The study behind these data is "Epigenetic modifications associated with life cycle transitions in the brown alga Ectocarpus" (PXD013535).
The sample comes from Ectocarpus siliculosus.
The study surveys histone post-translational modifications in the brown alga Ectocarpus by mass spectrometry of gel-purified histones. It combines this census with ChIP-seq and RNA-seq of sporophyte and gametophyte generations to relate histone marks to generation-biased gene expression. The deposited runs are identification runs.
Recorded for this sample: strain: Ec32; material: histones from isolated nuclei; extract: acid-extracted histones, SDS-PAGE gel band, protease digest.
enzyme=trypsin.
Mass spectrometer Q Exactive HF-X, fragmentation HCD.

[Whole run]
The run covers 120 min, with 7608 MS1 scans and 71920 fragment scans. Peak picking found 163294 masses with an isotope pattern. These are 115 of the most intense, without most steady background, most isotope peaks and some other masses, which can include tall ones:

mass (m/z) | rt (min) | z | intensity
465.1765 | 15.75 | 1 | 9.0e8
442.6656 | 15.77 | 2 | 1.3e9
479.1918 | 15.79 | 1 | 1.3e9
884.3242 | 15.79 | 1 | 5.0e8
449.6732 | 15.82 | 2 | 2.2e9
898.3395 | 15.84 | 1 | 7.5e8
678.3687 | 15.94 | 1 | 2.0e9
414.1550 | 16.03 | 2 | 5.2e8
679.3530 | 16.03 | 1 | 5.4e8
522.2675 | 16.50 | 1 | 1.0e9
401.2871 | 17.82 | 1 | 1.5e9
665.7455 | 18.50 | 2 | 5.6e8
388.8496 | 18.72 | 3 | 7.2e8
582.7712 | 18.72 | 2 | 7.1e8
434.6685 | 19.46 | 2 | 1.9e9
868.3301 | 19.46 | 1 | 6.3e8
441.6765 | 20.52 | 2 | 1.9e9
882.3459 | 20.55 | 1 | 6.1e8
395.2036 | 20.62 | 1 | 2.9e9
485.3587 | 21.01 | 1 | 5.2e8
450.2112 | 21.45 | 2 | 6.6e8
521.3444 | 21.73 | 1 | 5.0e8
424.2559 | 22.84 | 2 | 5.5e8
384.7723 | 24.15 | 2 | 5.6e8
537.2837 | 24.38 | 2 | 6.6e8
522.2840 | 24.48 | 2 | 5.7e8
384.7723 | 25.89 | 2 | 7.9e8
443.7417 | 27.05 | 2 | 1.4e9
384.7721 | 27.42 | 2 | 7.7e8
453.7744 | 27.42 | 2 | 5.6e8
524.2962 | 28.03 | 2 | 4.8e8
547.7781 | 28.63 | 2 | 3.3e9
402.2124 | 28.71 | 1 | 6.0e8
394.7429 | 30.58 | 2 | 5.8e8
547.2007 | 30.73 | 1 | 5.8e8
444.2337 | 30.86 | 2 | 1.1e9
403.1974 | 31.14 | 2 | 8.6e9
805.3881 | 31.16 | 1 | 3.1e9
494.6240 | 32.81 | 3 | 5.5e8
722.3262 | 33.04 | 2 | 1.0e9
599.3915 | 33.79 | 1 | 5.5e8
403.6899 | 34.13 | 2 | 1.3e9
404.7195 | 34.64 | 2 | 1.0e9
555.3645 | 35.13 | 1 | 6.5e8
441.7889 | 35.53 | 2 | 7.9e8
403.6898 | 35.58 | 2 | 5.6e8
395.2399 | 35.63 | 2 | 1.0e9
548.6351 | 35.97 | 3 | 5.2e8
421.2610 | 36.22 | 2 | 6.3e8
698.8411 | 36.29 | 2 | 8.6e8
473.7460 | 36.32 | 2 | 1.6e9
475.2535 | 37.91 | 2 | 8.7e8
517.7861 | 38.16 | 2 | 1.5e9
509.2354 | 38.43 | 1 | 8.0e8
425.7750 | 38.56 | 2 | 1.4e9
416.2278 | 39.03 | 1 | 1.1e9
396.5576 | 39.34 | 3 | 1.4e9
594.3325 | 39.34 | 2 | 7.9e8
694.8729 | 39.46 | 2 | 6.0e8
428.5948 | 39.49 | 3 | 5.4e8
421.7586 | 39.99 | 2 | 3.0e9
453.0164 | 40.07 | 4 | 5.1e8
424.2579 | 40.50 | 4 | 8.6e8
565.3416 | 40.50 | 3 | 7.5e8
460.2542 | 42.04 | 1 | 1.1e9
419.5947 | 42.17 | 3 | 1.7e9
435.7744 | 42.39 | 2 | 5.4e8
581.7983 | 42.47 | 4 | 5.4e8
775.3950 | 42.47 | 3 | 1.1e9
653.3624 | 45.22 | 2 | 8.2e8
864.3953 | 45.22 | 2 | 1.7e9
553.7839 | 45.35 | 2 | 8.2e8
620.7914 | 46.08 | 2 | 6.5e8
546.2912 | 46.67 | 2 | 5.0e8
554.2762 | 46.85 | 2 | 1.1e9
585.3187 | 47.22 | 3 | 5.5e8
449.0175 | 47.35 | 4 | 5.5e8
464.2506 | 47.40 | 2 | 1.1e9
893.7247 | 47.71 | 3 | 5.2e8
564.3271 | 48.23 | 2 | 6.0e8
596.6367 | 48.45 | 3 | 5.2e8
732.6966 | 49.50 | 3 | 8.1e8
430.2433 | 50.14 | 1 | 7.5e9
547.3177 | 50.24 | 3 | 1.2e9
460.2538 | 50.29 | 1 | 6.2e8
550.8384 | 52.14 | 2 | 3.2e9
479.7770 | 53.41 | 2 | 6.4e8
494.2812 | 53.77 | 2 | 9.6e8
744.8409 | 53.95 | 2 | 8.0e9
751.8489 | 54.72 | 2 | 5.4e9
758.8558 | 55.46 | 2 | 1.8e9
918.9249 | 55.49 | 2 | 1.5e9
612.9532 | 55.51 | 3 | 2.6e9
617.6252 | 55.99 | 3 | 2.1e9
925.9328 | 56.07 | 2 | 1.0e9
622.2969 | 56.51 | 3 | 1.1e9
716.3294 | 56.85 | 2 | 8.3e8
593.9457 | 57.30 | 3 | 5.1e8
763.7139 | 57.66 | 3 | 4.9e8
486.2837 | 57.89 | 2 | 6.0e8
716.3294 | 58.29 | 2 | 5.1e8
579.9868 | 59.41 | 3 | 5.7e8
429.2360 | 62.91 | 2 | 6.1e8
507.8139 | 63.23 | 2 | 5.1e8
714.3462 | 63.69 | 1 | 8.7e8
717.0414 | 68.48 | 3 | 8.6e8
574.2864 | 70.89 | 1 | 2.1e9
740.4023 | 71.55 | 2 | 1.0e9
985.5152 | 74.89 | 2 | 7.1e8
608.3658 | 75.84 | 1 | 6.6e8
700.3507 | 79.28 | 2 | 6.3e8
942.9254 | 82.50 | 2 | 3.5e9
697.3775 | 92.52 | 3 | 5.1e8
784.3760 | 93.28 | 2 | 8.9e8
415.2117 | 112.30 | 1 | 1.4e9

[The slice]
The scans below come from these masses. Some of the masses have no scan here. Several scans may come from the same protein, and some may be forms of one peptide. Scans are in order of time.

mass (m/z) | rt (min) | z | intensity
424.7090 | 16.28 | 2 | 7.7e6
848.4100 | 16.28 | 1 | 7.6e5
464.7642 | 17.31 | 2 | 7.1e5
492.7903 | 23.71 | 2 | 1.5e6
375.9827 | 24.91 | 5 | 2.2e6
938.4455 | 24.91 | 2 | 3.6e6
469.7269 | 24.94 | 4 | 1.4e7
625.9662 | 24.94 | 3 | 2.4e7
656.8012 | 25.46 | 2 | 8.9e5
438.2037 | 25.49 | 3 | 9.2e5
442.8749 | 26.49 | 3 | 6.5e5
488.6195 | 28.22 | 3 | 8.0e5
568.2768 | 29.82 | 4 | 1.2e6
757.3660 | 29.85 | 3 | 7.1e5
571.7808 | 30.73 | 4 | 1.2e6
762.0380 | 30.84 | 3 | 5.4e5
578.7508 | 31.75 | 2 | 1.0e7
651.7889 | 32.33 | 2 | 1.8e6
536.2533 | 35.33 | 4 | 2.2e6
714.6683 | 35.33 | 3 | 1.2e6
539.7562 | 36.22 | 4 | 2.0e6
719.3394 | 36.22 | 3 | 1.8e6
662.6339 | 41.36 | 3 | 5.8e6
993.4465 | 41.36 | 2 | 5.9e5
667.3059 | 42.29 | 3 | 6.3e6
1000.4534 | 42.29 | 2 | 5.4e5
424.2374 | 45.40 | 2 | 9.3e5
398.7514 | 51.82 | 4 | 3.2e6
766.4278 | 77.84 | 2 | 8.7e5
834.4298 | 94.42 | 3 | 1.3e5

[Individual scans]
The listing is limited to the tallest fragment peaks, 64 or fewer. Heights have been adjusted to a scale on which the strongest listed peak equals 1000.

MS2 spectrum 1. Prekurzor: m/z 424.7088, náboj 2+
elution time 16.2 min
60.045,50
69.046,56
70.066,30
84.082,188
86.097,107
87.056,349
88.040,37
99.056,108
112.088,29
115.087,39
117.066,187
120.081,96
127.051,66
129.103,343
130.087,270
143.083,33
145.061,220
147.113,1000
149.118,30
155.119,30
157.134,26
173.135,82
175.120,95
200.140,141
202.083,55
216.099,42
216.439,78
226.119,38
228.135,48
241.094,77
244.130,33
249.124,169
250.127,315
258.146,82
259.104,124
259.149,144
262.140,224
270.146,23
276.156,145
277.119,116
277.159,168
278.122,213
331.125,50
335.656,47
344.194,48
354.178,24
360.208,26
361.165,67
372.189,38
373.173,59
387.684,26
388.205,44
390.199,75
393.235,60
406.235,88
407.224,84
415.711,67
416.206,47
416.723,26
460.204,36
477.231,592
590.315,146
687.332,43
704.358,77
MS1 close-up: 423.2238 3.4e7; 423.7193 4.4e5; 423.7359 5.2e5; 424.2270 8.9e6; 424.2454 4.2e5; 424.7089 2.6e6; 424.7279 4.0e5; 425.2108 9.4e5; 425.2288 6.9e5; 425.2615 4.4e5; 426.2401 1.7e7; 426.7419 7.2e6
Best hit: GSNISQDK (prob. 0.99)
Protein: Pyruvate kinase (Esi_0349_0012, D7FYR2)
Assigned peaks: y1 at 147.113; y2 at 262.140; y3 at 390.199; y4 at 477.231; y5 at 590.315; y6 at 704.358; b2 at 145.061; b3 at 259.104; b4 at 372.189; y1-H2O at 129.103; y1-NH3 at 130.087; y2-H2O at 244.130; y3-NH3 at 373.173; y4-NH3 at 460.204; y6-NH3 at 687.332; y7-NH3^2+ at 387.684; b2-H2O at 127.051; b3-H2O at 241.094; b4-H2O at 354.178; a2 at 117.066; a4 at 344.194; internal NI-CO at 200.140; internal SN at 202.083; internal SQ at 216.099; internal NI at 228.135; internal SQD at 331.125; S immonium at 60.045; K-NH3 immonium at 84.082; L/I immonium at 86.097; N immonium at 87.056; D immonium at 88.040

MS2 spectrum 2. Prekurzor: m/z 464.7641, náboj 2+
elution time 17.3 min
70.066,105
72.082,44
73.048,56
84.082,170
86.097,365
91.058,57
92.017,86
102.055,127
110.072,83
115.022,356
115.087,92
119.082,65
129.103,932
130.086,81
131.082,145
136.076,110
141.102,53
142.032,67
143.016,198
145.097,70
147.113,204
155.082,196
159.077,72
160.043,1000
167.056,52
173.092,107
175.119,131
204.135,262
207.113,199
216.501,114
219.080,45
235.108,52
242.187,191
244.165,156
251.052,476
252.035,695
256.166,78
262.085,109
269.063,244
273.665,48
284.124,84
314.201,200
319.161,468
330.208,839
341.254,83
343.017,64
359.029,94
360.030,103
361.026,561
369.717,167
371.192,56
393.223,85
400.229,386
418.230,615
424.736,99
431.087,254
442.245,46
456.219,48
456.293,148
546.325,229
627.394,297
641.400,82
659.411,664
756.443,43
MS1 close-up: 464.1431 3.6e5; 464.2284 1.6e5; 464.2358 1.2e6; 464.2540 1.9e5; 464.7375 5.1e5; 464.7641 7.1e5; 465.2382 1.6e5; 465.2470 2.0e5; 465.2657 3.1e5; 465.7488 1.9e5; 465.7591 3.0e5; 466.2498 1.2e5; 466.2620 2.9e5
Best hit: ATEPAGVRK (prob. 0.45)
Protein: MsrB domain-containing protein (Esi_0515_0006, D7G3N8), if the peptide is right
Assigned peaks: y1 at 147.113; y6 at 627.394; y6^2+ at 314.201; y7 at 756.443; b2 at 173.092; y1-H2O at 129.103; y1-NH3 at 130.086; y7-H2O^2+ at 369.717; b2-H2O at 155.082; b3-H2O at 284.124; a2 at 145.097; P immonium at 70.066; V immonium at 72.082; K-NH3 immonium at 84.082; E immonium at 102.055

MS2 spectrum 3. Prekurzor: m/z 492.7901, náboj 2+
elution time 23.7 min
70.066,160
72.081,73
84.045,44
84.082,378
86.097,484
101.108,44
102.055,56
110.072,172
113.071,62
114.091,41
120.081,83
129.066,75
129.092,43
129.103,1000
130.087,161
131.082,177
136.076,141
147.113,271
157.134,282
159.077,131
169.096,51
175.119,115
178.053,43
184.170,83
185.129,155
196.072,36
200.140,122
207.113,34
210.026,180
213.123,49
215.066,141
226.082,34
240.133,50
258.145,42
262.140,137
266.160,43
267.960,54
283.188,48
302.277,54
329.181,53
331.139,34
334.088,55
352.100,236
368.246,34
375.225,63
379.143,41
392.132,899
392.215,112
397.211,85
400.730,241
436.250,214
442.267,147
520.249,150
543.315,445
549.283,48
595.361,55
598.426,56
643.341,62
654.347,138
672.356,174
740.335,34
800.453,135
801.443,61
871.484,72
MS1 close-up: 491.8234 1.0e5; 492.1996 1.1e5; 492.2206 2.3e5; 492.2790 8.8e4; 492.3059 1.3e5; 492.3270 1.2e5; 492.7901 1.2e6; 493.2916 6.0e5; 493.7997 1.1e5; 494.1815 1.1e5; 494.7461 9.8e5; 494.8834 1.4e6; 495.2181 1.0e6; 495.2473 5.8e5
Best hit: LAKEPALDK (prob. 0.99)
Protein: MsrB domain-containing protein (Esi_0515_0006, D7G3N8)
Assigned peaks: y1 at 147.113; y2 at 262.140; y3 at 375.225; y5 at 543.315; y6 at 672.356; y7 at 800.453; y7^2+ at 400.730; y8 at 871.484; y8^2+ at 436.250; b2 at 185.129; b4 at 442.267; y1-H2O at 129.103; y1-NH3 at 130.087; y6-H2O at 654.347; y7-NH3^2+ at 392.215; b4-NH3^2+ at 213.123; a2 at 157.134; internal AKE at 329.181; internal PALD at 397.211; P immonium at 70.066; E-H2O immonium at 84.045; K-NH3 immonium at 84.082; L/I immonium at 86.097; K immonium at 101.108; E immonium at 102.055

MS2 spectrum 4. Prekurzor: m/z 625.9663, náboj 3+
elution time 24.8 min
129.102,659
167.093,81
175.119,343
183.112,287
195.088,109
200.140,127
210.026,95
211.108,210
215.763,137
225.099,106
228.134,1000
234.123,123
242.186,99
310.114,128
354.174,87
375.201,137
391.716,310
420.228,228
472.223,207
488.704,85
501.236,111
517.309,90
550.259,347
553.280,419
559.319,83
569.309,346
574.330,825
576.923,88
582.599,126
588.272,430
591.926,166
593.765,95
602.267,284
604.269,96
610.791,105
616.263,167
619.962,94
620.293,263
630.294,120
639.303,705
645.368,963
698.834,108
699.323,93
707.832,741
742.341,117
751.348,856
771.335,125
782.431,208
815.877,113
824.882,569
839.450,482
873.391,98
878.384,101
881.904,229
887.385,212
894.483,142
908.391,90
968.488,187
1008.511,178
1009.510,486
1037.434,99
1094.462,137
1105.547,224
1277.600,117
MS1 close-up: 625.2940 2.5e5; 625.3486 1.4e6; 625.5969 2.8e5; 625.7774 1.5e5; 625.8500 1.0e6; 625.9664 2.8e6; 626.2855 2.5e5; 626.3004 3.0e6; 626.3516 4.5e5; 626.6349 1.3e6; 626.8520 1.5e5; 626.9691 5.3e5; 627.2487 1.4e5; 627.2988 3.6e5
Best hit: LNFSHGDHEGHAGTLQR (prob. 0.99)
Protein: Pyruvate kinase (Esi_0349_0012, D7FYR2)
Assigned peaks: y1 at 175.119; y4 at 517.309; y5 at 574.330; y6 at 645.368; y7 at 782.431; y7^2+ at 391.716; y8 at 839.450; y8^2+ at 420.228; y9 at 968.488; y10 at 1105.547; y10^2+ at 553.280; y11^2+ at 610.791; y12 at 1277.600; y12^2+ at 639.303; y13^2+ at 707.832; y14^2+ at 751.348; y14^3+ at 501.236; y15^2+ at 824.882; y15^3+ at 550.259; y16^2+ at 881.904; y16^3+ at 588.272; b2 at 228.134; b3 at 375.201; b7 at 771.335; b8 at 908.391; b9 at 1037.434; b10 at 1094.462; b11^2+ at 616.263; y12-H2O^2+ at 630.294; y13-H2O^2+ at 698.834; y13-NH3^2+ at 699.323; y14-H2O^2+ at 742.341; y15-H2O^2+ at 815.877; y16-NH3^2+ at 873.391; b2-NH3 at 211.108; a2 at 200.140; p-H2O^3+ at 619.962; p-NH3^3+ at 620.293; internal HG-CO at 167.093; internal HG at 195.088; internal SH at 225.099; internal HGD at 310.114

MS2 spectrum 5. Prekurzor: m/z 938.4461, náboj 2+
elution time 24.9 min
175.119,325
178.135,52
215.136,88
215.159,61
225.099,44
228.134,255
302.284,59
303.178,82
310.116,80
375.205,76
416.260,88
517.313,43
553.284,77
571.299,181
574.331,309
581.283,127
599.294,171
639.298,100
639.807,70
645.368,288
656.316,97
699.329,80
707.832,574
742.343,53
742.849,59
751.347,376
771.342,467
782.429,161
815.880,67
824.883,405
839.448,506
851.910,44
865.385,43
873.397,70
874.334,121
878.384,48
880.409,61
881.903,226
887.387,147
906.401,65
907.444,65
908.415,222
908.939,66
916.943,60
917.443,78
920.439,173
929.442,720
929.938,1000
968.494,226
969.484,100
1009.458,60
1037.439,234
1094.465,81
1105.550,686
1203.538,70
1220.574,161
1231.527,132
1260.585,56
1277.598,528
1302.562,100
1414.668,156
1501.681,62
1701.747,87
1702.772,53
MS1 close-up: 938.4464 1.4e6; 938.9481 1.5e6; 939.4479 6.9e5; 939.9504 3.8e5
Same neutral mass as scan 4, in a different charge state and at about the same time. The peaks in common include that scan's y10, y10^2+, y12, y12^2+, y13^2+, y14^2+, y15^2+ and y16^2+.
Best hit: LNFSHGDHEGHAGTLQR (prob. 0.99)
Protein: Pyruvate kinase (Esi_0349_0012, D7FYR2)
Assigned peaks: y1 at 175.119; y2 at 303.178; y3 at 416.260; y4 at 517.313; y5 at 574.331; y6 at 645.368; y7 at 782.429; y8 at 839.448; y9 at 968.494; y10 at 1105.550; y10^2+ at 553.284; y11 at 1220.574; y12 at 1277.598; y12^2+ at 639.298; y13 at 1414.668; y13^2+ at 707.832; y14 at 1501.681; y14^2+ at 751.347; y15^2+ at 824.883; y16^2+ at 881.903; b2 at 228.134; b3 at 375.205; b5 at 599.294; b6 at 656.316; b7 at 771.342; b9 at 1037.439; b10 at 1094.465; b11 at 1231.527; b12 at 1302.562; y11-NH3 at 1203.538; y12-NH3 at 1260.585; y13-NH3^2+ at 699.329; y14-H2O^2+ at 742.343; y15-H2O^2+ at 815.880; y16-NH3^2+ at 873.397; b5-H2O at 581.283; a5 at 571.299; p-H2O^2+ at 929.442; p-NH3^2+ at 929.938; internal SH at 225.099; internal HGD at 310.116; y14-H2O^2+ 13C at 742.849

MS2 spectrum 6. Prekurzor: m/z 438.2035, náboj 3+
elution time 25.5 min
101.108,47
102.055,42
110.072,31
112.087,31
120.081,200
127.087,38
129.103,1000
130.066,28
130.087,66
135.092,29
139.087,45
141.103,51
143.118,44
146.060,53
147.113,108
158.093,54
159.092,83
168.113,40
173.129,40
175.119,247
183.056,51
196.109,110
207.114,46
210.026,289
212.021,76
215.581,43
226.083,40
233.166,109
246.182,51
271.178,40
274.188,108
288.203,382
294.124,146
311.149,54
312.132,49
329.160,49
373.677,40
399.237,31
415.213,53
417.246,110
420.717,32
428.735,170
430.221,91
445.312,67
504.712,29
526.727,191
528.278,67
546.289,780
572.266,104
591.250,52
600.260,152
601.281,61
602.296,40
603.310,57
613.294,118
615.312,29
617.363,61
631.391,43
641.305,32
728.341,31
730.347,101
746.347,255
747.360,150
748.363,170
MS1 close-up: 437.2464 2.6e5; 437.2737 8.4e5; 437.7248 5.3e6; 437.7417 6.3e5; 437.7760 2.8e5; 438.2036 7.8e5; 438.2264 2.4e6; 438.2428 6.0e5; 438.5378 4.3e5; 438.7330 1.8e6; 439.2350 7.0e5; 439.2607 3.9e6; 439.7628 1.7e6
Best hit: IFTEC(+57.02)DESRR (prob. 0.90)
Protein: Pyruvate kinase (Esi_0349_0012, D7FYR2)
Assigned peaks: y1 at 175.119; y8^2+ at 526.727; y9^2+ at 600.260; y1-NH3 at 158.093; y9-H2O^2+ at 591.250; a2 at 233.166; E immonium at 102.055; R-NH3 immonium at 112.087; F immonium at 120.081

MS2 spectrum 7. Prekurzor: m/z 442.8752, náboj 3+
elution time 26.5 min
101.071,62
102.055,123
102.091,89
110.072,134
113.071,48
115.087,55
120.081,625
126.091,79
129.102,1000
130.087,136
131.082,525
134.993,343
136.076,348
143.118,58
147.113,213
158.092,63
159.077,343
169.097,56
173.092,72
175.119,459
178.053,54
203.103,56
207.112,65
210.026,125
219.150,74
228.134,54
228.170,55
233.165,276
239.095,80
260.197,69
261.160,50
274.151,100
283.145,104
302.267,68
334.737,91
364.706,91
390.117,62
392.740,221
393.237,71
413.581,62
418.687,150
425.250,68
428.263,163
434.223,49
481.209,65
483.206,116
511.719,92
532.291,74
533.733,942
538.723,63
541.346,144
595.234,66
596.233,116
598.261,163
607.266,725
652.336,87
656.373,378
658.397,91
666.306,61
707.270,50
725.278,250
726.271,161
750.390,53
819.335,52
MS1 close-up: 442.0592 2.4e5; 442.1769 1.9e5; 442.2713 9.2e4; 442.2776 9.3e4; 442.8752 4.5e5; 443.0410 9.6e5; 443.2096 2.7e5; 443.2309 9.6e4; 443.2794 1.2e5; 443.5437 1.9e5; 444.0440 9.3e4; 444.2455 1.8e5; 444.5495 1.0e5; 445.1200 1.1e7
Compared with scan 6, this peptide measures about 14.02 Da heavier. Shared peaks include scan 6's y1. Moved by the same mass, divided by the ion's charge: scan 6's y8^2+ to 533.733, y9^2+ to 607.266.
Best hit: IFTEC(+71.04)DESRR (prob. 0.75)
Protein: Pyruvate kinase (Esi_0349_0012, D7FYR2), if the peptide is right
Assigned peaks: y1 at 175.119; y4^2+ at 274.151; y6^2+ at 418.687; y7^2+ at 483.206; y8^2+ at 533.733; y9^2+ at 607.266; b2 at 261.160; y1-NH3 at 158.092; y6-NH3 at 819.335; y9-H2O^2+ at 598.261; a2 at 233.165; E immonium at 102.055; F immonium at 120.081

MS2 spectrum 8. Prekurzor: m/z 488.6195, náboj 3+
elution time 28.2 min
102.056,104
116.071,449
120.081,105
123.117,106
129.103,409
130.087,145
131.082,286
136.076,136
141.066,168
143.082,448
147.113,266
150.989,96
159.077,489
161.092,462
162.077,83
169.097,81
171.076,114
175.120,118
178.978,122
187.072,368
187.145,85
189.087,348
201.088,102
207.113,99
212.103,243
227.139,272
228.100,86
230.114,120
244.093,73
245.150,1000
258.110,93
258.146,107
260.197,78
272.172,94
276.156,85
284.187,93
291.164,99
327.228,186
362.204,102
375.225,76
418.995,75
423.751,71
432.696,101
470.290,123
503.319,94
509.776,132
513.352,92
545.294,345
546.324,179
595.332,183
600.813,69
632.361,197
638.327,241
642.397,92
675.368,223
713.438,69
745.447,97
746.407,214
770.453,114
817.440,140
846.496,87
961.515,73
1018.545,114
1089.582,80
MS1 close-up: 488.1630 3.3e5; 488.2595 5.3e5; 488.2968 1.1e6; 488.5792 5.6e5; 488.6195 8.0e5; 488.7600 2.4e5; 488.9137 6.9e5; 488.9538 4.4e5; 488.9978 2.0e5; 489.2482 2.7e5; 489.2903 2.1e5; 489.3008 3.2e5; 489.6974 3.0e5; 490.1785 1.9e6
Best hit: VRPGANVGAELKPR (prob. 0.90)
Protein: TPX2 C-terminal domain-containing protein (Esi_0438_0011, D7G172)
Assigned peaks: y1 at 175.120; y2 at 272.172; y4 at 513.352; y5 at 642.397; y6 at 713.438; y7 at 770.453; b6 at 595.332; b2-NH3^2+ at 120.081; E immonium at 102.056
Looks chimeric with: STGEAGDTIEKVEK (3+, m/z 488.58): y1 at 147.113; b2 at 189.087; y2 at 276.156; y3 at 375.225; y4 at 503.319; y5 at 632.361; y6 at 745.447; y7 at 846.496; y9 at 1018.545; y10 at 1089.582

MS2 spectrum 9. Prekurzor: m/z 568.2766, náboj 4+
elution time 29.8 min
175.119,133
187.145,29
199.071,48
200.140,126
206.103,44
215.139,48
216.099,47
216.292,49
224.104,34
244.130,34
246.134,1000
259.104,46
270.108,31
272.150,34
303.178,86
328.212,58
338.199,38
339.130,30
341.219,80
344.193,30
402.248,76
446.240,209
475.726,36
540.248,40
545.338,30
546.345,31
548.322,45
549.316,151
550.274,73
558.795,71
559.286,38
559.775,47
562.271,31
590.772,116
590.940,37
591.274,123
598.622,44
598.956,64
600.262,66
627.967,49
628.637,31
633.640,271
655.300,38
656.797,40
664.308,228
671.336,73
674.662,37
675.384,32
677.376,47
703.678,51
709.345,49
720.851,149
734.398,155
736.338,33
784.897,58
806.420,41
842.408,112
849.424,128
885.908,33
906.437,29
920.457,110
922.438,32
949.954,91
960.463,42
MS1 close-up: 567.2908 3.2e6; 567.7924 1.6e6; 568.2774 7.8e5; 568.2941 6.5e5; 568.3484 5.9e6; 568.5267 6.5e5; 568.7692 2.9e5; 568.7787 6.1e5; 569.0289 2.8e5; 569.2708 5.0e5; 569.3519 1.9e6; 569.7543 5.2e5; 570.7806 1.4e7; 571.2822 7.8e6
Best hit: GSNISQDKIFTEC(+57.02)DESRRK (prob. 0.99)
Protein: Pyruvate kinase (Esi_0349_0012, D7FYR2)
Assigned peaks: y4 at 546.345; y5 at 675.384; y5^2+ at 338.199; y7^2+ at 475.726; y8^2+ at 540.248; y9^2+ at 590.772; y10^2+ at 664.308; y11^2+ at 720.851; y12^2+ at 784.897; y13^2+ at 842.408; y14^2+ at 906.437; y15^2+ at 949.954; y15^3+ at 633.640; y16^3+ at 671.336; y17^3+ at 709.345; b3 at 259.104; y10-H2O^2+ at 655.300; y9^2+ 13C at 591.274

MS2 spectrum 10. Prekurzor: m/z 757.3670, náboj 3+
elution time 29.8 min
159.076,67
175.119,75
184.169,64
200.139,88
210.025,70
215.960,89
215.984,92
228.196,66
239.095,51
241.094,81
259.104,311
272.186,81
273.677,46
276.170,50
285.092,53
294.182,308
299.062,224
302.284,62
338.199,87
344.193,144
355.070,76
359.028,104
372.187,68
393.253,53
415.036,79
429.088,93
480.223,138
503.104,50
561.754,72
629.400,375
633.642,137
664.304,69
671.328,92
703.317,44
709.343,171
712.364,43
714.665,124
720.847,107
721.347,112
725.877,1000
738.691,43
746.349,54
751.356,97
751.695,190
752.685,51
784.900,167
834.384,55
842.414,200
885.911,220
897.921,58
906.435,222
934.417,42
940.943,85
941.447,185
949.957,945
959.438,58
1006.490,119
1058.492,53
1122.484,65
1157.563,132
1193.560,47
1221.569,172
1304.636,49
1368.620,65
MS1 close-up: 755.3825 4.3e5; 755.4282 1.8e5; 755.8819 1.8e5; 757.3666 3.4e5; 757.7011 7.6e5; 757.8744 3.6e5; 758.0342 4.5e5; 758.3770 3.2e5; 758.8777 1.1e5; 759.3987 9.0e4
The same neutral mass as scan 9, in a different charge state and at about the same time. Shared peaks include scan 9's y10^2+, y11^2+, y12^2+, y13^2+, y14^2+, y15^2+, y16^3+ and y17^3+.
Best hit: GSNISQDKIFTEC(+57.02)DESRRK (prob. 0.99)
Protein: Pyruvate kinase (Esi_0349_0012, D7FYR2)
Assigned peaks: y4^2+ at 273.677; y5^2+ at 338.199; y10^2+ at 664.304; y11^2+ at 720.847; y12^2+ at 784.900; y13^2+ at 842.414; y14^2+ at 906.435; y15^2+ at 949.957; y16^2+ at 1006.490; y16^3+ at 671.328; y17^3+ at 709.343; b3 at 259.104; b4 at 372.187; y14-NH3^2+ at 897.921; y15-H2O^2+ at 940.943; y15-NH3^2+ at 941.447; b3-H2O at 241.094; a4 at 344.193; p-H2O^3+ at 751.356; p-NH3^3+ at 751.695; y11^2+ 13C at 721.347

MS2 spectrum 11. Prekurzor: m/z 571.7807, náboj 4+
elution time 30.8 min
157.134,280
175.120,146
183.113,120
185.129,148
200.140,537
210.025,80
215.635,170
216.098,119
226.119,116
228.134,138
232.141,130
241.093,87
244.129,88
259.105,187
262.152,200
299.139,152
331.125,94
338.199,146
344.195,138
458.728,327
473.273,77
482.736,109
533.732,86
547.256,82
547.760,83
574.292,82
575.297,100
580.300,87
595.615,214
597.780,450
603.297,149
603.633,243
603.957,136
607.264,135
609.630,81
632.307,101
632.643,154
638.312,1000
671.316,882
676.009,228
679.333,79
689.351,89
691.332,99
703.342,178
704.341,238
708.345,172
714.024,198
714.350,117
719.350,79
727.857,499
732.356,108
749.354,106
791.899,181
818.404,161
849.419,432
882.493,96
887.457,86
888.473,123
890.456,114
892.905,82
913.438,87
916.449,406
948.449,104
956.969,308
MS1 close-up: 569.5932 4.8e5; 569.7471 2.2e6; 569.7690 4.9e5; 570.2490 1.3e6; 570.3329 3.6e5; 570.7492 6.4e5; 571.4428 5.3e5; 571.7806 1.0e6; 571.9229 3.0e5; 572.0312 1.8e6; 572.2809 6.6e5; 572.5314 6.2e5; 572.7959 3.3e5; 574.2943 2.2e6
Best hit: GSNISQDKIFTEC(+57.02)DESR(+14.02)RK (prob. 0.45) / GSNISQDKIFTEC(+57.02)DESRR(+14.02)K (prob. 0.45)
The doubt is over which residue is modified.
Protein: Pyruvate kinase (Esi_0349_0012, D7FYR2)
Assigned peaks (best match): y7^2+ at 482.736; y8^2+ at 547.256; y9^2+ at 597.780; y10^2+ at 671.316; y11^2+ at 727.857; y12^2+ at 791.899; y13^2+ at 849.419; y14^2+ at 913.438; y15^2+ at 956.969; y15^3+ at 638.312; y16^3+ at 676.009; y17^3+ at 714.024; b3 at 259.105; y11-NH3^2+ at 719.350; y15-NH3^2+ at 948.449; b3-H2O at 241.093; internal NI-CO at 200.140; internal SQ at 216.098; internal NI at 228.134; internal DK at 244.129; internal SQD at 331.125; y8^2+ 13C at 547.760

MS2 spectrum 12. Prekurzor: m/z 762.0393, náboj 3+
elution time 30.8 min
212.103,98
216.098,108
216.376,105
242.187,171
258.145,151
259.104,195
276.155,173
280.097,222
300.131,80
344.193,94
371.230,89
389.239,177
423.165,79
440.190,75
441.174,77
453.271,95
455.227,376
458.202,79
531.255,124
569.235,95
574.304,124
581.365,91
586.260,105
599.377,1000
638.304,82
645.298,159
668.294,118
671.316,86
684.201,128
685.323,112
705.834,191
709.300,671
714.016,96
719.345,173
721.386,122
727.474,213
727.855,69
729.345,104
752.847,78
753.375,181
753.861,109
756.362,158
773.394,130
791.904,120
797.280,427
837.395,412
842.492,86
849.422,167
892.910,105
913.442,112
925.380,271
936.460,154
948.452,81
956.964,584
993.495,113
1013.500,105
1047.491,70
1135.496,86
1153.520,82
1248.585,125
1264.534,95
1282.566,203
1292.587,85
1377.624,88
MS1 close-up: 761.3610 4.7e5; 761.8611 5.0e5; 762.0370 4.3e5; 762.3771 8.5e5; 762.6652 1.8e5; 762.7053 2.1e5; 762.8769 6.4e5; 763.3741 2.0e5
Best hit: GSNISQDKIFTEC(+57.02)DESR(+14.02)RK (prob. 0.45) / GSNISQDKIFTEC(+57.02)DESRR(+14.02)K (prob. 0.45)
The doubt is over which residue is modified.
Protein: Pyruvate kinase (Esi_0349_0012, D7FYR2)
Assigned peaks (best match): y10^2+ at 671.316; y11^2+ at 727.855; y12^2+ at 791.904; y13^2+ at 849.422; y14^2+ at 913.442; y15^2+ at 956.964; y16^2+ at 1013.500; y17^3+ at 714.016; b3 at 259.104; y11-NH3^2+ at 719.345; y15-NH3^2+ at 948.452; p-NH3^3+ at 756.362

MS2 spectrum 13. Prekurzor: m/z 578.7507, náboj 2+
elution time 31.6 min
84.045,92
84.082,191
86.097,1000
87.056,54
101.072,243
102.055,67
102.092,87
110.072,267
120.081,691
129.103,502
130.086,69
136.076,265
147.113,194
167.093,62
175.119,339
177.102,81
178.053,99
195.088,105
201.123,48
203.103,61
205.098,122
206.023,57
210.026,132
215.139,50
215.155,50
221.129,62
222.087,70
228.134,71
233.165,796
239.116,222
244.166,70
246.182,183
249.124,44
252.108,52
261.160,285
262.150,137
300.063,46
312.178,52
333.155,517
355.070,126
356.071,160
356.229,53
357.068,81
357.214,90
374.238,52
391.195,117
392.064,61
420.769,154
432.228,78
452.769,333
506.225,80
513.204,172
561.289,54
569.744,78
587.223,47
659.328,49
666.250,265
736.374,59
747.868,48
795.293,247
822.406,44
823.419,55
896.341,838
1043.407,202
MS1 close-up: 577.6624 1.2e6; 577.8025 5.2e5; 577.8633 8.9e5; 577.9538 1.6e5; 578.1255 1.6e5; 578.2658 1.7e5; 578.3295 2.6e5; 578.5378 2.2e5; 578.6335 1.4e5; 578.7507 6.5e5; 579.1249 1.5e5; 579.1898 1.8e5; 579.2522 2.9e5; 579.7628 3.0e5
Best hit: IFTEC(+57.02)DESR (prob. 0.99)
Protein: Pyruvate kinase (Esi_0349_0012, D7FYR2)
Assigned peaks: y1 at 175.119; y2 at 262.150; y3 at 391.195; y4 at 506.225; y5 at 666.250; y6 at 795.293; y7 at 896.341; y8 at 1043.407; b2 at 261.160; y8-H2O^2+ at 513.204; a2 at 233.165; p-H2O^2+ at 569.744; internal FT-CO at 221.129; internal FT at 249.124; E-H2O immonium at 84.045; L/I immonium at 86.097; E immonium at 102.055; F immonium at 120.081

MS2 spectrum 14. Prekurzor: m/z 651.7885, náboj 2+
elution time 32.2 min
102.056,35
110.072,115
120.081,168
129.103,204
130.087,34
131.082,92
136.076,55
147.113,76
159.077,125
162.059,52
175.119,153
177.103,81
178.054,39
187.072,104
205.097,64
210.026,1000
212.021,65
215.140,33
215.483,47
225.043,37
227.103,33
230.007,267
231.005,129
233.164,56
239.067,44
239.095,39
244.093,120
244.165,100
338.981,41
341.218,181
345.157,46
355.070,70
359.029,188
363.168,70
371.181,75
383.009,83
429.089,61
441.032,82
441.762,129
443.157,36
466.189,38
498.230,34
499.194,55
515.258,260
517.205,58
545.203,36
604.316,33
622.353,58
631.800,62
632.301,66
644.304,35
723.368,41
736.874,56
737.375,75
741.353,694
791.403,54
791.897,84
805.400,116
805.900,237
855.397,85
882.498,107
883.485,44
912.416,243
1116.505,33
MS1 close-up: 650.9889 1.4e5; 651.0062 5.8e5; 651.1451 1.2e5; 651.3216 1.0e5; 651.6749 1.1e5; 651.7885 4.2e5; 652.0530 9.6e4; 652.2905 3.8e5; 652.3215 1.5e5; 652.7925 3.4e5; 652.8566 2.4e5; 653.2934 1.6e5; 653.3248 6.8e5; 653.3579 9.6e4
Best hit: GEGFGNPEPNER (prob. 0.99)
Protein: MsrB domain-containing protein (Esi_0515_0006, D7G3N8)
Assigned peaks: y1 at 175.119; y4 at 515.258; y5 at 644.304; y6 at 741.353; y6^2+ at 371.181; y7 at 855.397; y8 at 912.416; y10 at 1116.505; b2 at 187.072; b3 at 244.093; y4-NH3 at 498.230; b6-NH3 at 545.203; a2 at 159.077; E immonium at 102.056; F immonium at 120.081

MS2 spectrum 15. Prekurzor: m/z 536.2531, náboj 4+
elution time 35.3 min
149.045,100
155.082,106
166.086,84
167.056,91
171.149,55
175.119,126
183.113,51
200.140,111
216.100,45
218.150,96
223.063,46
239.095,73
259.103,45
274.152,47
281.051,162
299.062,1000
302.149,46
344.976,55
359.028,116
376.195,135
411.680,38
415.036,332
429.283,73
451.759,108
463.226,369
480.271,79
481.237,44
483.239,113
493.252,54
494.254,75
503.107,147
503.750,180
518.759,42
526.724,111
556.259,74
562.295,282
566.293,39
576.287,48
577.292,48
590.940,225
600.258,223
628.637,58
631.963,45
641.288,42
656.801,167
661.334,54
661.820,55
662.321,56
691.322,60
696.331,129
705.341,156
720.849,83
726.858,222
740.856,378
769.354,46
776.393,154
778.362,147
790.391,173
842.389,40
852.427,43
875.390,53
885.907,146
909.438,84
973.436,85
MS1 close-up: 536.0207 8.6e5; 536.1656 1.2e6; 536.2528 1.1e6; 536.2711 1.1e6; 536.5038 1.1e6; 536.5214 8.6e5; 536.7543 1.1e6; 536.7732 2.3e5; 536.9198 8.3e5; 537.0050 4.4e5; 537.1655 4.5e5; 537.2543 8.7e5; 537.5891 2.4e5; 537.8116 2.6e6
Against scan 9, the neutral mass is about 128.09 Da lighter. Shared peaks include that scan's b3. Shifted by that mass, divided by the ion's charge: that scan's y5^2+ to 274.152 (y4^2+ here), y7^2+ to 411.680 (y6^2+ here), y9^2+ to 526.724 (y8^2+ here), y10^2+ to 600.258 (y9^2+ here), y11^2+ to 656.801 (y10^2+ here).
Best hit: GSNISQDKIFTEC(+57.02)DESRR (prob. 0.99)
Protein: Pyruvate kinase (Esi_0349_0012, D7FYR2)
Assigned peaks: y1 at 175.119; y4^2+ at 274.152; y5 at 662.321; y6^2+ at 411.680; y8^2+ at 526.724; y9^2+ at 600.258; y10^2+ at 656.801; y11^2+ at 720.849; y12^2+ at 778.362; y13^2+ at 842.389; y14^2+ at 885.907; y14^3+ at 590.940; y15^3+ at 628.637; b3 at 259.103; y12-H2O^2+ at 769.354

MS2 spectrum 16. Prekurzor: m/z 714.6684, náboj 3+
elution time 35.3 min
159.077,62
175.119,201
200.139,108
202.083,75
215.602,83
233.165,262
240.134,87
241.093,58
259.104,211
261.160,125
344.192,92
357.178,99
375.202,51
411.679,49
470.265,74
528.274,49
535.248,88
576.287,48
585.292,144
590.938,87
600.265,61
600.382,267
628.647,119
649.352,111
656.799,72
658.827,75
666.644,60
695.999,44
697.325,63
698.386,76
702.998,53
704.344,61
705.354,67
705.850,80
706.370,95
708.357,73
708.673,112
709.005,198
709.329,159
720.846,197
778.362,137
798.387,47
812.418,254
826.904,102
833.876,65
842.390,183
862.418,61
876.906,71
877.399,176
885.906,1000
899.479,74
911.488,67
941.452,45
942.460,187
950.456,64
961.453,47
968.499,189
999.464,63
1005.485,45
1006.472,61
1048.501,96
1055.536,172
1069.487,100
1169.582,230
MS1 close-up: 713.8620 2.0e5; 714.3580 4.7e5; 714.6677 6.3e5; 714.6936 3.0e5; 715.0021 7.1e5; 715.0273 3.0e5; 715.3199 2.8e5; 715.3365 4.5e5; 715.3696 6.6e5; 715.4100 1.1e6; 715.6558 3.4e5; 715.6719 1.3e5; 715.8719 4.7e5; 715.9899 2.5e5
Same neutral mass as scan 15, in a different charge state and at about the same time. The peaks in common include scan 15's y1, y6^2+, y9^2+, y10^2+, y11^2+, y12^2+, y13^2+ and y14^2+.
Best hit: GSNISQDKIFTEC(+57.02)DESRR (prob. 0.99)
Protein: Pyruvate kinase (Esi_0349_0012, D7FYR2)
Assigned peaks: y1 at 175.119; y6^2+ at 411.679; y9^2+ at 600.265; y10^2+ at 656.799; y11^2+ at 720.846; y12^2+ at 778.362; y13^2+ at 842.390; y14^2+ at 885.906; y15^2+ at 942.460; y16^2+ at 999.464; y16^3+ at 666.644; b3 at 259.104; y13-NH3^2+ at 833.876; y14-H2O^2+ at 876.906; y14-NH3^2+ at 877.399; b3-H2O at 241.093
Looks chimeric with: LFNSGVYSTDKAK (2+, m/z 715.37): b2 at 261.160; b3 at 375.202; y6 at 649.352; y7 at 812.418; y8 at 911.488; y9 at 968.499; y10 at 1055.536; y11 at 1169.582

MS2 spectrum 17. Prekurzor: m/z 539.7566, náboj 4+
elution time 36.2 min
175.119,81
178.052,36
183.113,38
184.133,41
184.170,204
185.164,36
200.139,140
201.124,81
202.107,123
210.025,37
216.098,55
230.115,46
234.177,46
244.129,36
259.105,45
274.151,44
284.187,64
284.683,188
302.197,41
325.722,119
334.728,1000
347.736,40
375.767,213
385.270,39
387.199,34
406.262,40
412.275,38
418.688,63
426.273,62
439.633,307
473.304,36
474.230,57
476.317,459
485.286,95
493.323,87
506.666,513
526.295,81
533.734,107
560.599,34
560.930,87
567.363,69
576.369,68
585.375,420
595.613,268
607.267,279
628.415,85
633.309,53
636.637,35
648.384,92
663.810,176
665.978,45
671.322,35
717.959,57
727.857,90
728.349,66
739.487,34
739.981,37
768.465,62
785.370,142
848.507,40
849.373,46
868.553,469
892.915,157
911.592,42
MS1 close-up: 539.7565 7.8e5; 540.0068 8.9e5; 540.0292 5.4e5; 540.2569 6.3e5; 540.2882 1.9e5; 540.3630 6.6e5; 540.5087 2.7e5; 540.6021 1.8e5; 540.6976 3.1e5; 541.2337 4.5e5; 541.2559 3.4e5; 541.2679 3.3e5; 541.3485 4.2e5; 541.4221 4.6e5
Against scan 16, the neutral mass is about 14.01 Da heavier. Shared peaks include that scan's b3 and y1. Moved by the same mass, divided by the ion's charge: scan 16's y6^2+ to 418.688, y9^2+ to 607.267, y10^2+ to 663.810, y11^2+ to 727.857, y12^2+ to 785.370.
Best hit: GSNISQDKIFTEC(+57.02)DESR(+14.02)R (prob. 0.95)
Protein: Pyruvate kinase (Esi_0349_0012, D7FYR2)
Assigned peaks: y1 at 175.119; y6^2+ at 418.688; y8^2+ at 533.734; y9^2+ at 607.267; y10^2+ at 663.810; y11^2+ at 727.857; y12^2+ at 785.370; y14^2+ at 892.915; y14^3+ at 595.613; y15^3+ at 633.309; y16^3+ at 671.322; b3 at 259.105

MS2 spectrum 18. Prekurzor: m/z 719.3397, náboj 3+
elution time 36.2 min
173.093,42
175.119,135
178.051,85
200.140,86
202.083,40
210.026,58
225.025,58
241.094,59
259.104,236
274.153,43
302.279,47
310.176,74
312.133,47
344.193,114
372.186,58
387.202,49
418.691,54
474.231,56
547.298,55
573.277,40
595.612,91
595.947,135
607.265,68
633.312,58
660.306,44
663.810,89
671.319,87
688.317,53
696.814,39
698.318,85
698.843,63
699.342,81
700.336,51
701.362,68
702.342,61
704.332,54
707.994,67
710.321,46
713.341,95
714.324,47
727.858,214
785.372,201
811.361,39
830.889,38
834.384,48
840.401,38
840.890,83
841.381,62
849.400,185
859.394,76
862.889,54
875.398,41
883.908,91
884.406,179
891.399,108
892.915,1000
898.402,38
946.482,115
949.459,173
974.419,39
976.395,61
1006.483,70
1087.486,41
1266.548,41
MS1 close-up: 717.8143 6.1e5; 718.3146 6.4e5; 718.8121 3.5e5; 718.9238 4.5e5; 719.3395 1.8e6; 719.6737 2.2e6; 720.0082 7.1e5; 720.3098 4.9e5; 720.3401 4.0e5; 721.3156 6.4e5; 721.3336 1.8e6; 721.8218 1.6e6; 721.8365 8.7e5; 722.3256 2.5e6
The same neutral mass as scan 17, at another charge and at about the same time. The peaks in common include that scan's y6^2+, y9^2+, y10^2+, y11^2+, y12^2+, y14^2+, y15^3+ and y16^3+.
Best hit: GSNISQDKIFTEC(+57.02)DESR(+14.02)R (prob. 0.90)
Protein: Pyruvate kinase (Esi_0349_0012, D7FYR2)
Assigned peaks: y1 at 175.119; y6^2+ at 418.691; y9^2+ at 607.265; y10^2+ at 663.810; y11^2+ at 727.858; y12^2+ at 785.372; y13^2+ at 849.400; y14^2+ at 892.915; y15^2+ at 949.459; y15^3+ at 633.312; y16^2+ at 1006.483; y16^3+ at 671.319; y17^3+ at 700.336; b3 at 259.104; b4 at 372.186; y13-H2O^2+ at 840.401; y13-NH3^2+ at 840.890; y14-H2O^2+ at 883.908; y14-NH3^2+ at 884.406; b3-H2O at 241.094; a4 at 344.193; p-H2O^3+ at 713.341; internal SN at 202.083; internal ESR(+14.02) at 387.202

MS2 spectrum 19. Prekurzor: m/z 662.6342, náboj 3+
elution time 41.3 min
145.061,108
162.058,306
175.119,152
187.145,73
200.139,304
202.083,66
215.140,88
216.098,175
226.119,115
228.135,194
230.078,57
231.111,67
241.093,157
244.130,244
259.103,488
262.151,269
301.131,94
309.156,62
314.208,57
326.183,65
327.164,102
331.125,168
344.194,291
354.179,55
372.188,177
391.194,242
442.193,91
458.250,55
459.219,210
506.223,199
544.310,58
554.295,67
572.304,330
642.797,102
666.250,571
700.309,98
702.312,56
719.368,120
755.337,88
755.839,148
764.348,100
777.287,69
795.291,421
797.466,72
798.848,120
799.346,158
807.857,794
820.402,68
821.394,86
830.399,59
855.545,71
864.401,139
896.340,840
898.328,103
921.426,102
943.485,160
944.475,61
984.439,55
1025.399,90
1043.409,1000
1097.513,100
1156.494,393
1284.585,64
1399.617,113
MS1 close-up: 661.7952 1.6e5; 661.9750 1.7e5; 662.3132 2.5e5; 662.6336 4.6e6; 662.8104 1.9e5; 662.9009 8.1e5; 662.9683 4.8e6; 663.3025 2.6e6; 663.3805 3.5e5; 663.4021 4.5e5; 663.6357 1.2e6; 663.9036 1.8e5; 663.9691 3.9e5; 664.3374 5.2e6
Against scan 15, this peptide measures about 156.10 Da lighter. The peaks in common include that scan's b3 and y1. Shifted by that mass, divided by the ion's charge: that scan's y5 to 506.223 (y4 here), y11^2+ to 642.797 (y10^2+ here), y12^2+ to 700.309 (y11^2+ here), y13^2+ to 764.348 (y12^2+ here), y14^2+ to 807.857 (y13^2+ here).
Best hit: GSNISQDKIFTEC(+57.02)DESR (prob. 0.99)
Protein: Pyruvate kinase (Esi_0349_0012, D7FYR2)
Assigned peaks: y1 at 175.119; y2 at 262.151; y3 at 391.194; y4 at 506.223; y5 at 666.250; y6 at 795.291; y7 at 896.340; y8 at 1043.409; y9 at 1156.494; y10 at 1284.585; y10^2+ at 642.797; y11 at 1399.617; y11^2+ at 700.309; y12^2+ at 764.348; y13^2+ at 807.857; y14^2+ at 864.401; y15^2+ at 921.426; b2 at 145.061; b3 at 259.103; b4 at 372.188; b5 at 459.219; b7 at 702.312; b8 at 830.399; b9 at 943.485; y6-H2O at 777.287; y8-H2O at 1025.399; y12-H2O^2+ at 755.337; y13-H2O^2+ at 798.848; y13-NH3^2+ at 799.346; b3-H2O at 241.093; b4-H2O at 354.179; b5-NH3 at 442.193; a3 at 231.111; a4 at 344.194; internal NI-CO at 200.139; internal SN at 202.083; internal SQ at 216.098; internal NI at 228.135; internal DK at 244.130; internal SQD at 331.125; y12-H2O^2+ 13C at 755.839

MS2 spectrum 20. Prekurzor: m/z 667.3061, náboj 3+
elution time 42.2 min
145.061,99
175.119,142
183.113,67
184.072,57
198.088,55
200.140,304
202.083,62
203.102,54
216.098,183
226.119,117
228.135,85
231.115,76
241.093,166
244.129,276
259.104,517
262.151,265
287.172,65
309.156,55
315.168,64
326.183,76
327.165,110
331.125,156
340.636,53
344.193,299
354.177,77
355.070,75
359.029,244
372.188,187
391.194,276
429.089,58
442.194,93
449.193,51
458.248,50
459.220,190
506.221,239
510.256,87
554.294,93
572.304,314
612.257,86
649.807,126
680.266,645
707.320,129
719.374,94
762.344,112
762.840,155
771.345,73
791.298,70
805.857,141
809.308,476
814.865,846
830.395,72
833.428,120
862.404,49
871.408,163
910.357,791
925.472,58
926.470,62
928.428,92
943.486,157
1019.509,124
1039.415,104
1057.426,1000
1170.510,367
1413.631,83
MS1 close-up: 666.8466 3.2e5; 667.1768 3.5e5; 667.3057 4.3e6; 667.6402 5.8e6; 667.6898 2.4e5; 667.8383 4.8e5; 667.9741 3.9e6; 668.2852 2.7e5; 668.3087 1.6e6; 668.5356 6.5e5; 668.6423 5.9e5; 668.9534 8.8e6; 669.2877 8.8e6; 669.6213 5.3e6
Compared with scan 19, this peptide measures about 14.02 Da heavier. The peaks in common include that scan's b3, b4, b5, b8, b9, y1, y2 and y3. Shifted by that mass: scan 19's y5 to 680.266, y6 to 809.308, y7 to 910.357, y8 to 1057.426, y9 to 1170.510.
Best hit: GSNISQDKIFTEC(+57.02)D(+14.02)ESR (prob. 0.90)
Protein: Pyruvate kinase (Esi_0349_0012, D7FYR2)
Assigned peaks: y1 at 175.119; y2 at 262.151; y3 at 391.194; y5 at 680.266; y5^2+ at 340.636; y6 at 809.308; y7 at 910.357; y8 at 1057.426; y9 at 1170.510; y10^2+ at 649.807; y11 at 1413.631; y11^2+ at 707.320; y12^2+ at 771.345; y13^2+ at 814.865; y14^2+ at 871.408; y15^2+ at 928.428; b2 at 145.061; b3 at 259.104; b4 at 372.188; b5 at 459.220; b8 at 830.395; b9 at 943.486; y6-H2O at 791.298; y8-H2O at 1039.415; y12-H2O^2+ at 762.344; y12-NH3^2+ at 762.840; y13-H2O^2+ at 805.857; y14-H2O^2+ at 862.404; b3-H2O at 241.093; b4-H2O at 354.177; b5-NH3 at 442.194; b9-H2O at 925.472; a4 at 344.193; internal SN-H2O at 184.072; internal SQ-H2O at 198.088; internal NI-CO at 200.140; internal SN at 202.083; internal SQ at 216.098; internal NI at 228.135; internal DK at 244.129; internal SNI at 315.168; internal SQD at 331.125; b9-H2O 13C at 926.470

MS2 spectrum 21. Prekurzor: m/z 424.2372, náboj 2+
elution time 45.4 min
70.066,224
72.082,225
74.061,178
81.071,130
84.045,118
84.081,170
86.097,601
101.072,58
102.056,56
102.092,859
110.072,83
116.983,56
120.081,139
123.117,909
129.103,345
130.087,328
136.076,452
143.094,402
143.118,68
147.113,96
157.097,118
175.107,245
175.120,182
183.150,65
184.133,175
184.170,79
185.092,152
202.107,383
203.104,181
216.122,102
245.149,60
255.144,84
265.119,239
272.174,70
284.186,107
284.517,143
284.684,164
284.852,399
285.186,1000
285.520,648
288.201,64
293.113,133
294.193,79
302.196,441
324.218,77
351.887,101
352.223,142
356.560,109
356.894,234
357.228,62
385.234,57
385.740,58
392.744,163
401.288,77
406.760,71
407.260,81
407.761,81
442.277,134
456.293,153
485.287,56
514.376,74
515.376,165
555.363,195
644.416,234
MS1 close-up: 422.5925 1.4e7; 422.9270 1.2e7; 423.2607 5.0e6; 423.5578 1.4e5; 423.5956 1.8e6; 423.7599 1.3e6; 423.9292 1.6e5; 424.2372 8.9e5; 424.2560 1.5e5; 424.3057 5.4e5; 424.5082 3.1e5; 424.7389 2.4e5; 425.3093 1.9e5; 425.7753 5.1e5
Best hit: YEIAVPR (prob. 0.40)
Protein: ATP-binding cassette superfamily (Esi_0005_0198, D8LNU0), if the peptide is right
Assigned peaks: y1 at 175.120; y2 at 272.174; y4 at 442.277; y5 at 555.363; b2 at 293.113; y2-NH3 at 255.144; a2 at 265.119; P immonium at 70.066; V immonium at 72.082; E-H2O immonium at 84.045; L/I immonium at 86.097; E immonium at 102.056; Y immonium at 136.076

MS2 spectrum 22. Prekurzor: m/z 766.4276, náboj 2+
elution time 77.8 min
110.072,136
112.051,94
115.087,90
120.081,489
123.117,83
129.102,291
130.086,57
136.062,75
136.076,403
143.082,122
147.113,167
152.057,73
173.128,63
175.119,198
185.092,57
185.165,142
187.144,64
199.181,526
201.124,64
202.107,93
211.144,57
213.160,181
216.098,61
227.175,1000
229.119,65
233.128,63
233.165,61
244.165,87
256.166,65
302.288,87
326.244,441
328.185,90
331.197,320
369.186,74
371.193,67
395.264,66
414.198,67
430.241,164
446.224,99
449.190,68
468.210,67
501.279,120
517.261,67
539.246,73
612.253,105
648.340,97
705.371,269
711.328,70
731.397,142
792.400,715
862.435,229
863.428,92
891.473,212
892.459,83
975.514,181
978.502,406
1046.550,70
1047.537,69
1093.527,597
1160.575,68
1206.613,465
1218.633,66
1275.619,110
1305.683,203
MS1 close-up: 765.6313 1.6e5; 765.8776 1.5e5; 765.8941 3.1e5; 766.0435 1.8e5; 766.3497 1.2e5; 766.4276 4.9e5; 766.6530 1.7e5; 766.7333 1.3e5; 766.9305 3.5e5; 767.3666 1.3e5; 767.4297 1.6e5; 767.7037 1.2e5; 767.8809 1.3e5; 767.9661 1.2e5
Best hit: LLVLDSVSGFAGPTR (prob. 0.99)
Protein: ATP-binding cassette superfamily (Esi_0005_0198, D8LNU0)
Assigned peaks: y1 at 175.119; y4 at 430.241; y5 at 501.279; y7 at 705.371; y8 at 792.400; y9 at 891.473; y10 at 978.502; y11 at 1093.527; y12 at 1206.613; y13 at 1305.683; b2 at 227.175; b3 at 326.244; a2 at 199.181; internal LV-CO at 185.165; internal LD-CO at 201.124; internal LV at 213.160; internal LD at 229.119; internal VLD at 328.185; F immonium at 120.081

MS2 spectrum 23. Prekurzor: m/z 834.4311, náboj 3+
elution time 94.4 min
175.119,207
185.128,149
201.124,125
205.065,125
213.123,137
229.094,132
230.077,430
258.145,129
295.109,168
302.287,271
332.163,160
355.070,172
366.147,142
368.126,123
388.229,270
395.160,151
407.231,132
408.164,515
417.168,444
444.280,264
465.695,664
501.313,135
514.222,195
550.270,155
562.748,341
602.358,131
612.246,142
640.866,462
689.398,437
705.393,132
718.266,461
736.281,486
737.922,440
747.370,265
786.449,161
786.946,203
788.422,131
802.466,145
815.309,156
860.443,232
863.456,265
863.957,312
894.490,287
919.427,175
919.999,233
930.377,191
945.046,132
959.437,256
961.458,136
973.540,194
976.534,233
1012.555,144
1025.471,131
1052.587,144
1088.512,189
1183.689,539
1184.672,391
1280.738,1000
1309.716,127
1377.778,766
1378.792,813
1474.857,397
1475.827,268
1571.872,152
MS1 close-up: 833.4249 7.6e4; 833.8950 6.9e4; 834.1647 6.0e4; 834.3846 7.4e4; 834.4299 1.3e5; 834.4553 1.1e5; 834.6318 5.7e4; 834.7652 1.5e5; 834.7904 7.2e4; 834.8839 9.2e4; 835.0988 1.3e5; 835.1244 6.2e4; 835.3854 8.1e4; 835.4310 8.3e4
Best hit: TGAEM(+15.99)ETPPPPPPPLLLSWEGLR (prob. 0.90)
Protein: ATP-binding cassette superfamily (Esi_0005_0198, D8LNU0)
Assigned peaks: y1 at 175.119; y6 at 747.370; y8 at 973.540; y10 at 1183.689; y11 at 1280.738; y11^2+ at 640.866; y12 at 1377.778; y12^2+ at 689.398; y13 at 1474.857; y13^2+ at 737.922; y14 at 1571.872; y14^2+ at 786.449; b7 at 736.281; b9 at 930.377; b7-H2O at 718.266; b8-H2O at 815.309; y14^2+ 13C at 786.946; y12 13C at 1378.792
Looks chimeric with: LAM(+15.99)FAILGM(+15.99)IVQEHITGVGVLEK (3+, m/z 834.46): b2 at 185.128; b3 at 332.163; b5 at 550.270; y8 at 802.466; y12 at 1309.716

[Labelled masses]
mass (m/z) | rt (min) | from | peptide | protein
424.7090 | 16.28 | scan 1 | GSNISQDK | Pyruvate kinase (D7FYR2)
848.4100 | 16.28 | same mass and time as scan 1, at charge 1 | GSNISQDK | Pyruvate kinase (D7FYR2)
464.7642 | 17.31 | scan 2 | ATEPAGVRK (only a guess) | MsrB domain-containing protein (D7G3N8), if the peptide is right
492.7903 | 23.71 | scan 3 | LAKEPALDK | MsrB domain-containing protein (D7G3N8)
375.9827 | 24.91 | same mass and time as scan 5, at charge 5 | LNFSHGDHEGHAGTLQR | Pyruvate kinase (D7FYR2)
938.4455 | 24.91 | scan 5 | LNFSHGDHEGHAGTLQR | Pyruvate kinase (D7FYR2)
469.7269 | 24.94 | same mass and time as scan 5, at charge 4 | LNFSHGDHEGHAGTLQR | Pyruvate kinase (D7FYR2)
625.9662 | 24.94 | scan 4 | LNFSHGDHEGHAGTLQR | Pyruvate kinase (D7FYR2)
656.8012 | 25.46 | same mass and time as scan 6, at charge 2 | IFTEC(+57.02)DESRR | Pyruvate kinase (D7FYR2)
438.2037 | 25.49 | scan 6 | IFTEC(+57.02)DESRR | Pyruvate kinase (D7FYR2)
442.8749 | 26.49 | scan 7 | IFTEC(+71.04)DESRR (uncertain) | Pyruvate kinase (D7FYR2), if the peptide is right
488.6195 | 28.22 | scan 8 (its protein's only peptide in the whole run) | VRPGANVGAELKPR | TPX2 C-terminal domain-containing protein (D7G172) (rests on one peptide)
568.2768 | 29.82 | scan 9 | GSNISQDKIFTEC(+57.02)DESRRK | Pyruvate kinase (D7FYR2)
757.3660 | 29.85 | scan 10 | GSNISQDKIFTEC(+57.02)DESRRK | Pyruvate kinase (D7FYR2)
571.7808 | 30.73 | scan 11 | GSNISQDKIFTEC(+57.02)DESR(+14.02)RK (site uncertain) | Pyruvate kinase (D7FYR2)
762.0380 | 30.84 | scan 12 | GSNISQDKIFTEC(+57.02)DESR(+14.02)RK (site uncertain) | Pyruvate kinase (D7FYR2)
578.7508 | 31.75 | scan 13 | IFTEC(+57.02)DESR | Pyruvate kinase (D7FYR2)
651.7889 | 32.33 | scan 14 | GEGFGNPEPNER | MsrB domain-containing protein (D7G3N8)
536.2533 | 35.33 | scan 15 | GSNISQDKIFTEC(+57.02)DESRR | Pyruvate kinase (D7FYR2)
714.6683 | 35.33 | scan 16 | GSNISQDKIFTEC(+57.02)DESRR | Pyruvate kinase (D7FYR2)
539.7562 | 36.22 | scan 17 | GSNISQDKIFTEC(+57.02)DESR(+14.02)R | Pyruvate kinase (D7FYR2)
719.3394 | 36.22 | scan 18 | GSNISQDKIFTEC(+57.02)DESR(+14.02)R | Pyruvate kinase (D7FYR2)
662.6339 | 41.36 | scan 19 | GSNISQDKIFTEC(+57.02)DESR | Pyruvate kinase (D7FYR2)
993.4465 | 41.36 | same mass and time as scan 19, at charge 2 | GSNISQDKIFTEC(+57.02)DESR | Pyruvate kinase (D7FYR2)
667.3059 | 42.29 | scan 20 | GSNISQDKIFTEC(+57.02)D(+14.02)ESR | Pyruvate kinase (D7FYR2)
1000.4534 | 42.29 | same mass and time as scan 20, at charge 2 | GSNISQDKIFTEC(+57.02)D(+14.02)ESR | Pyruvate kinase (D7FYR2)
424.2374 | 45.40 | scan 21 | YEIAVPR (only a guess) | ATP-binding cassette superfamily (D8LNU0), if the peptide is right
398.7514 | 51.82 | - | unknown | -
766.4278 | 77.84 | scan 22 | LLVLDSVSGFAGPTR | ATP-binding cassette superfamily (D8LNU0)
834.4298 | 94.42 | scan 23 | TGAEM(+15.99)ETPPPPPPPLLLSWEGLR | ATP-binding cassette superfamily (D8LNU0)

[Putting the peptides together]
- Scans 1, 4, 5, 6, 9, 10, 11, 12, 13, 15, 16, 17, 18, 19 and 20: 7 peptides of Pyruvate kinase (Esi_0349_0012, D7FYR2). These scans cover residues 7-25 and 55-71 of its 504 residues. Scan 7 may belong here too.
- Scans 3 and 14: 2 peptides of MsrB domain-containing protein (Esi_0515_0006, D7G3N8). These scans cover residues 37-45 and 151-162 of its 197 residues. Scan 2 may belong here too.
- Scans 22 and 23: 2 peptides of ATP-binding cassette superfamily (Esi_0005_0198, D8LNU0). These scans cover residues 1253-1275 and 1323-1337 of its 1964 residues. Scan 21 may belong here too.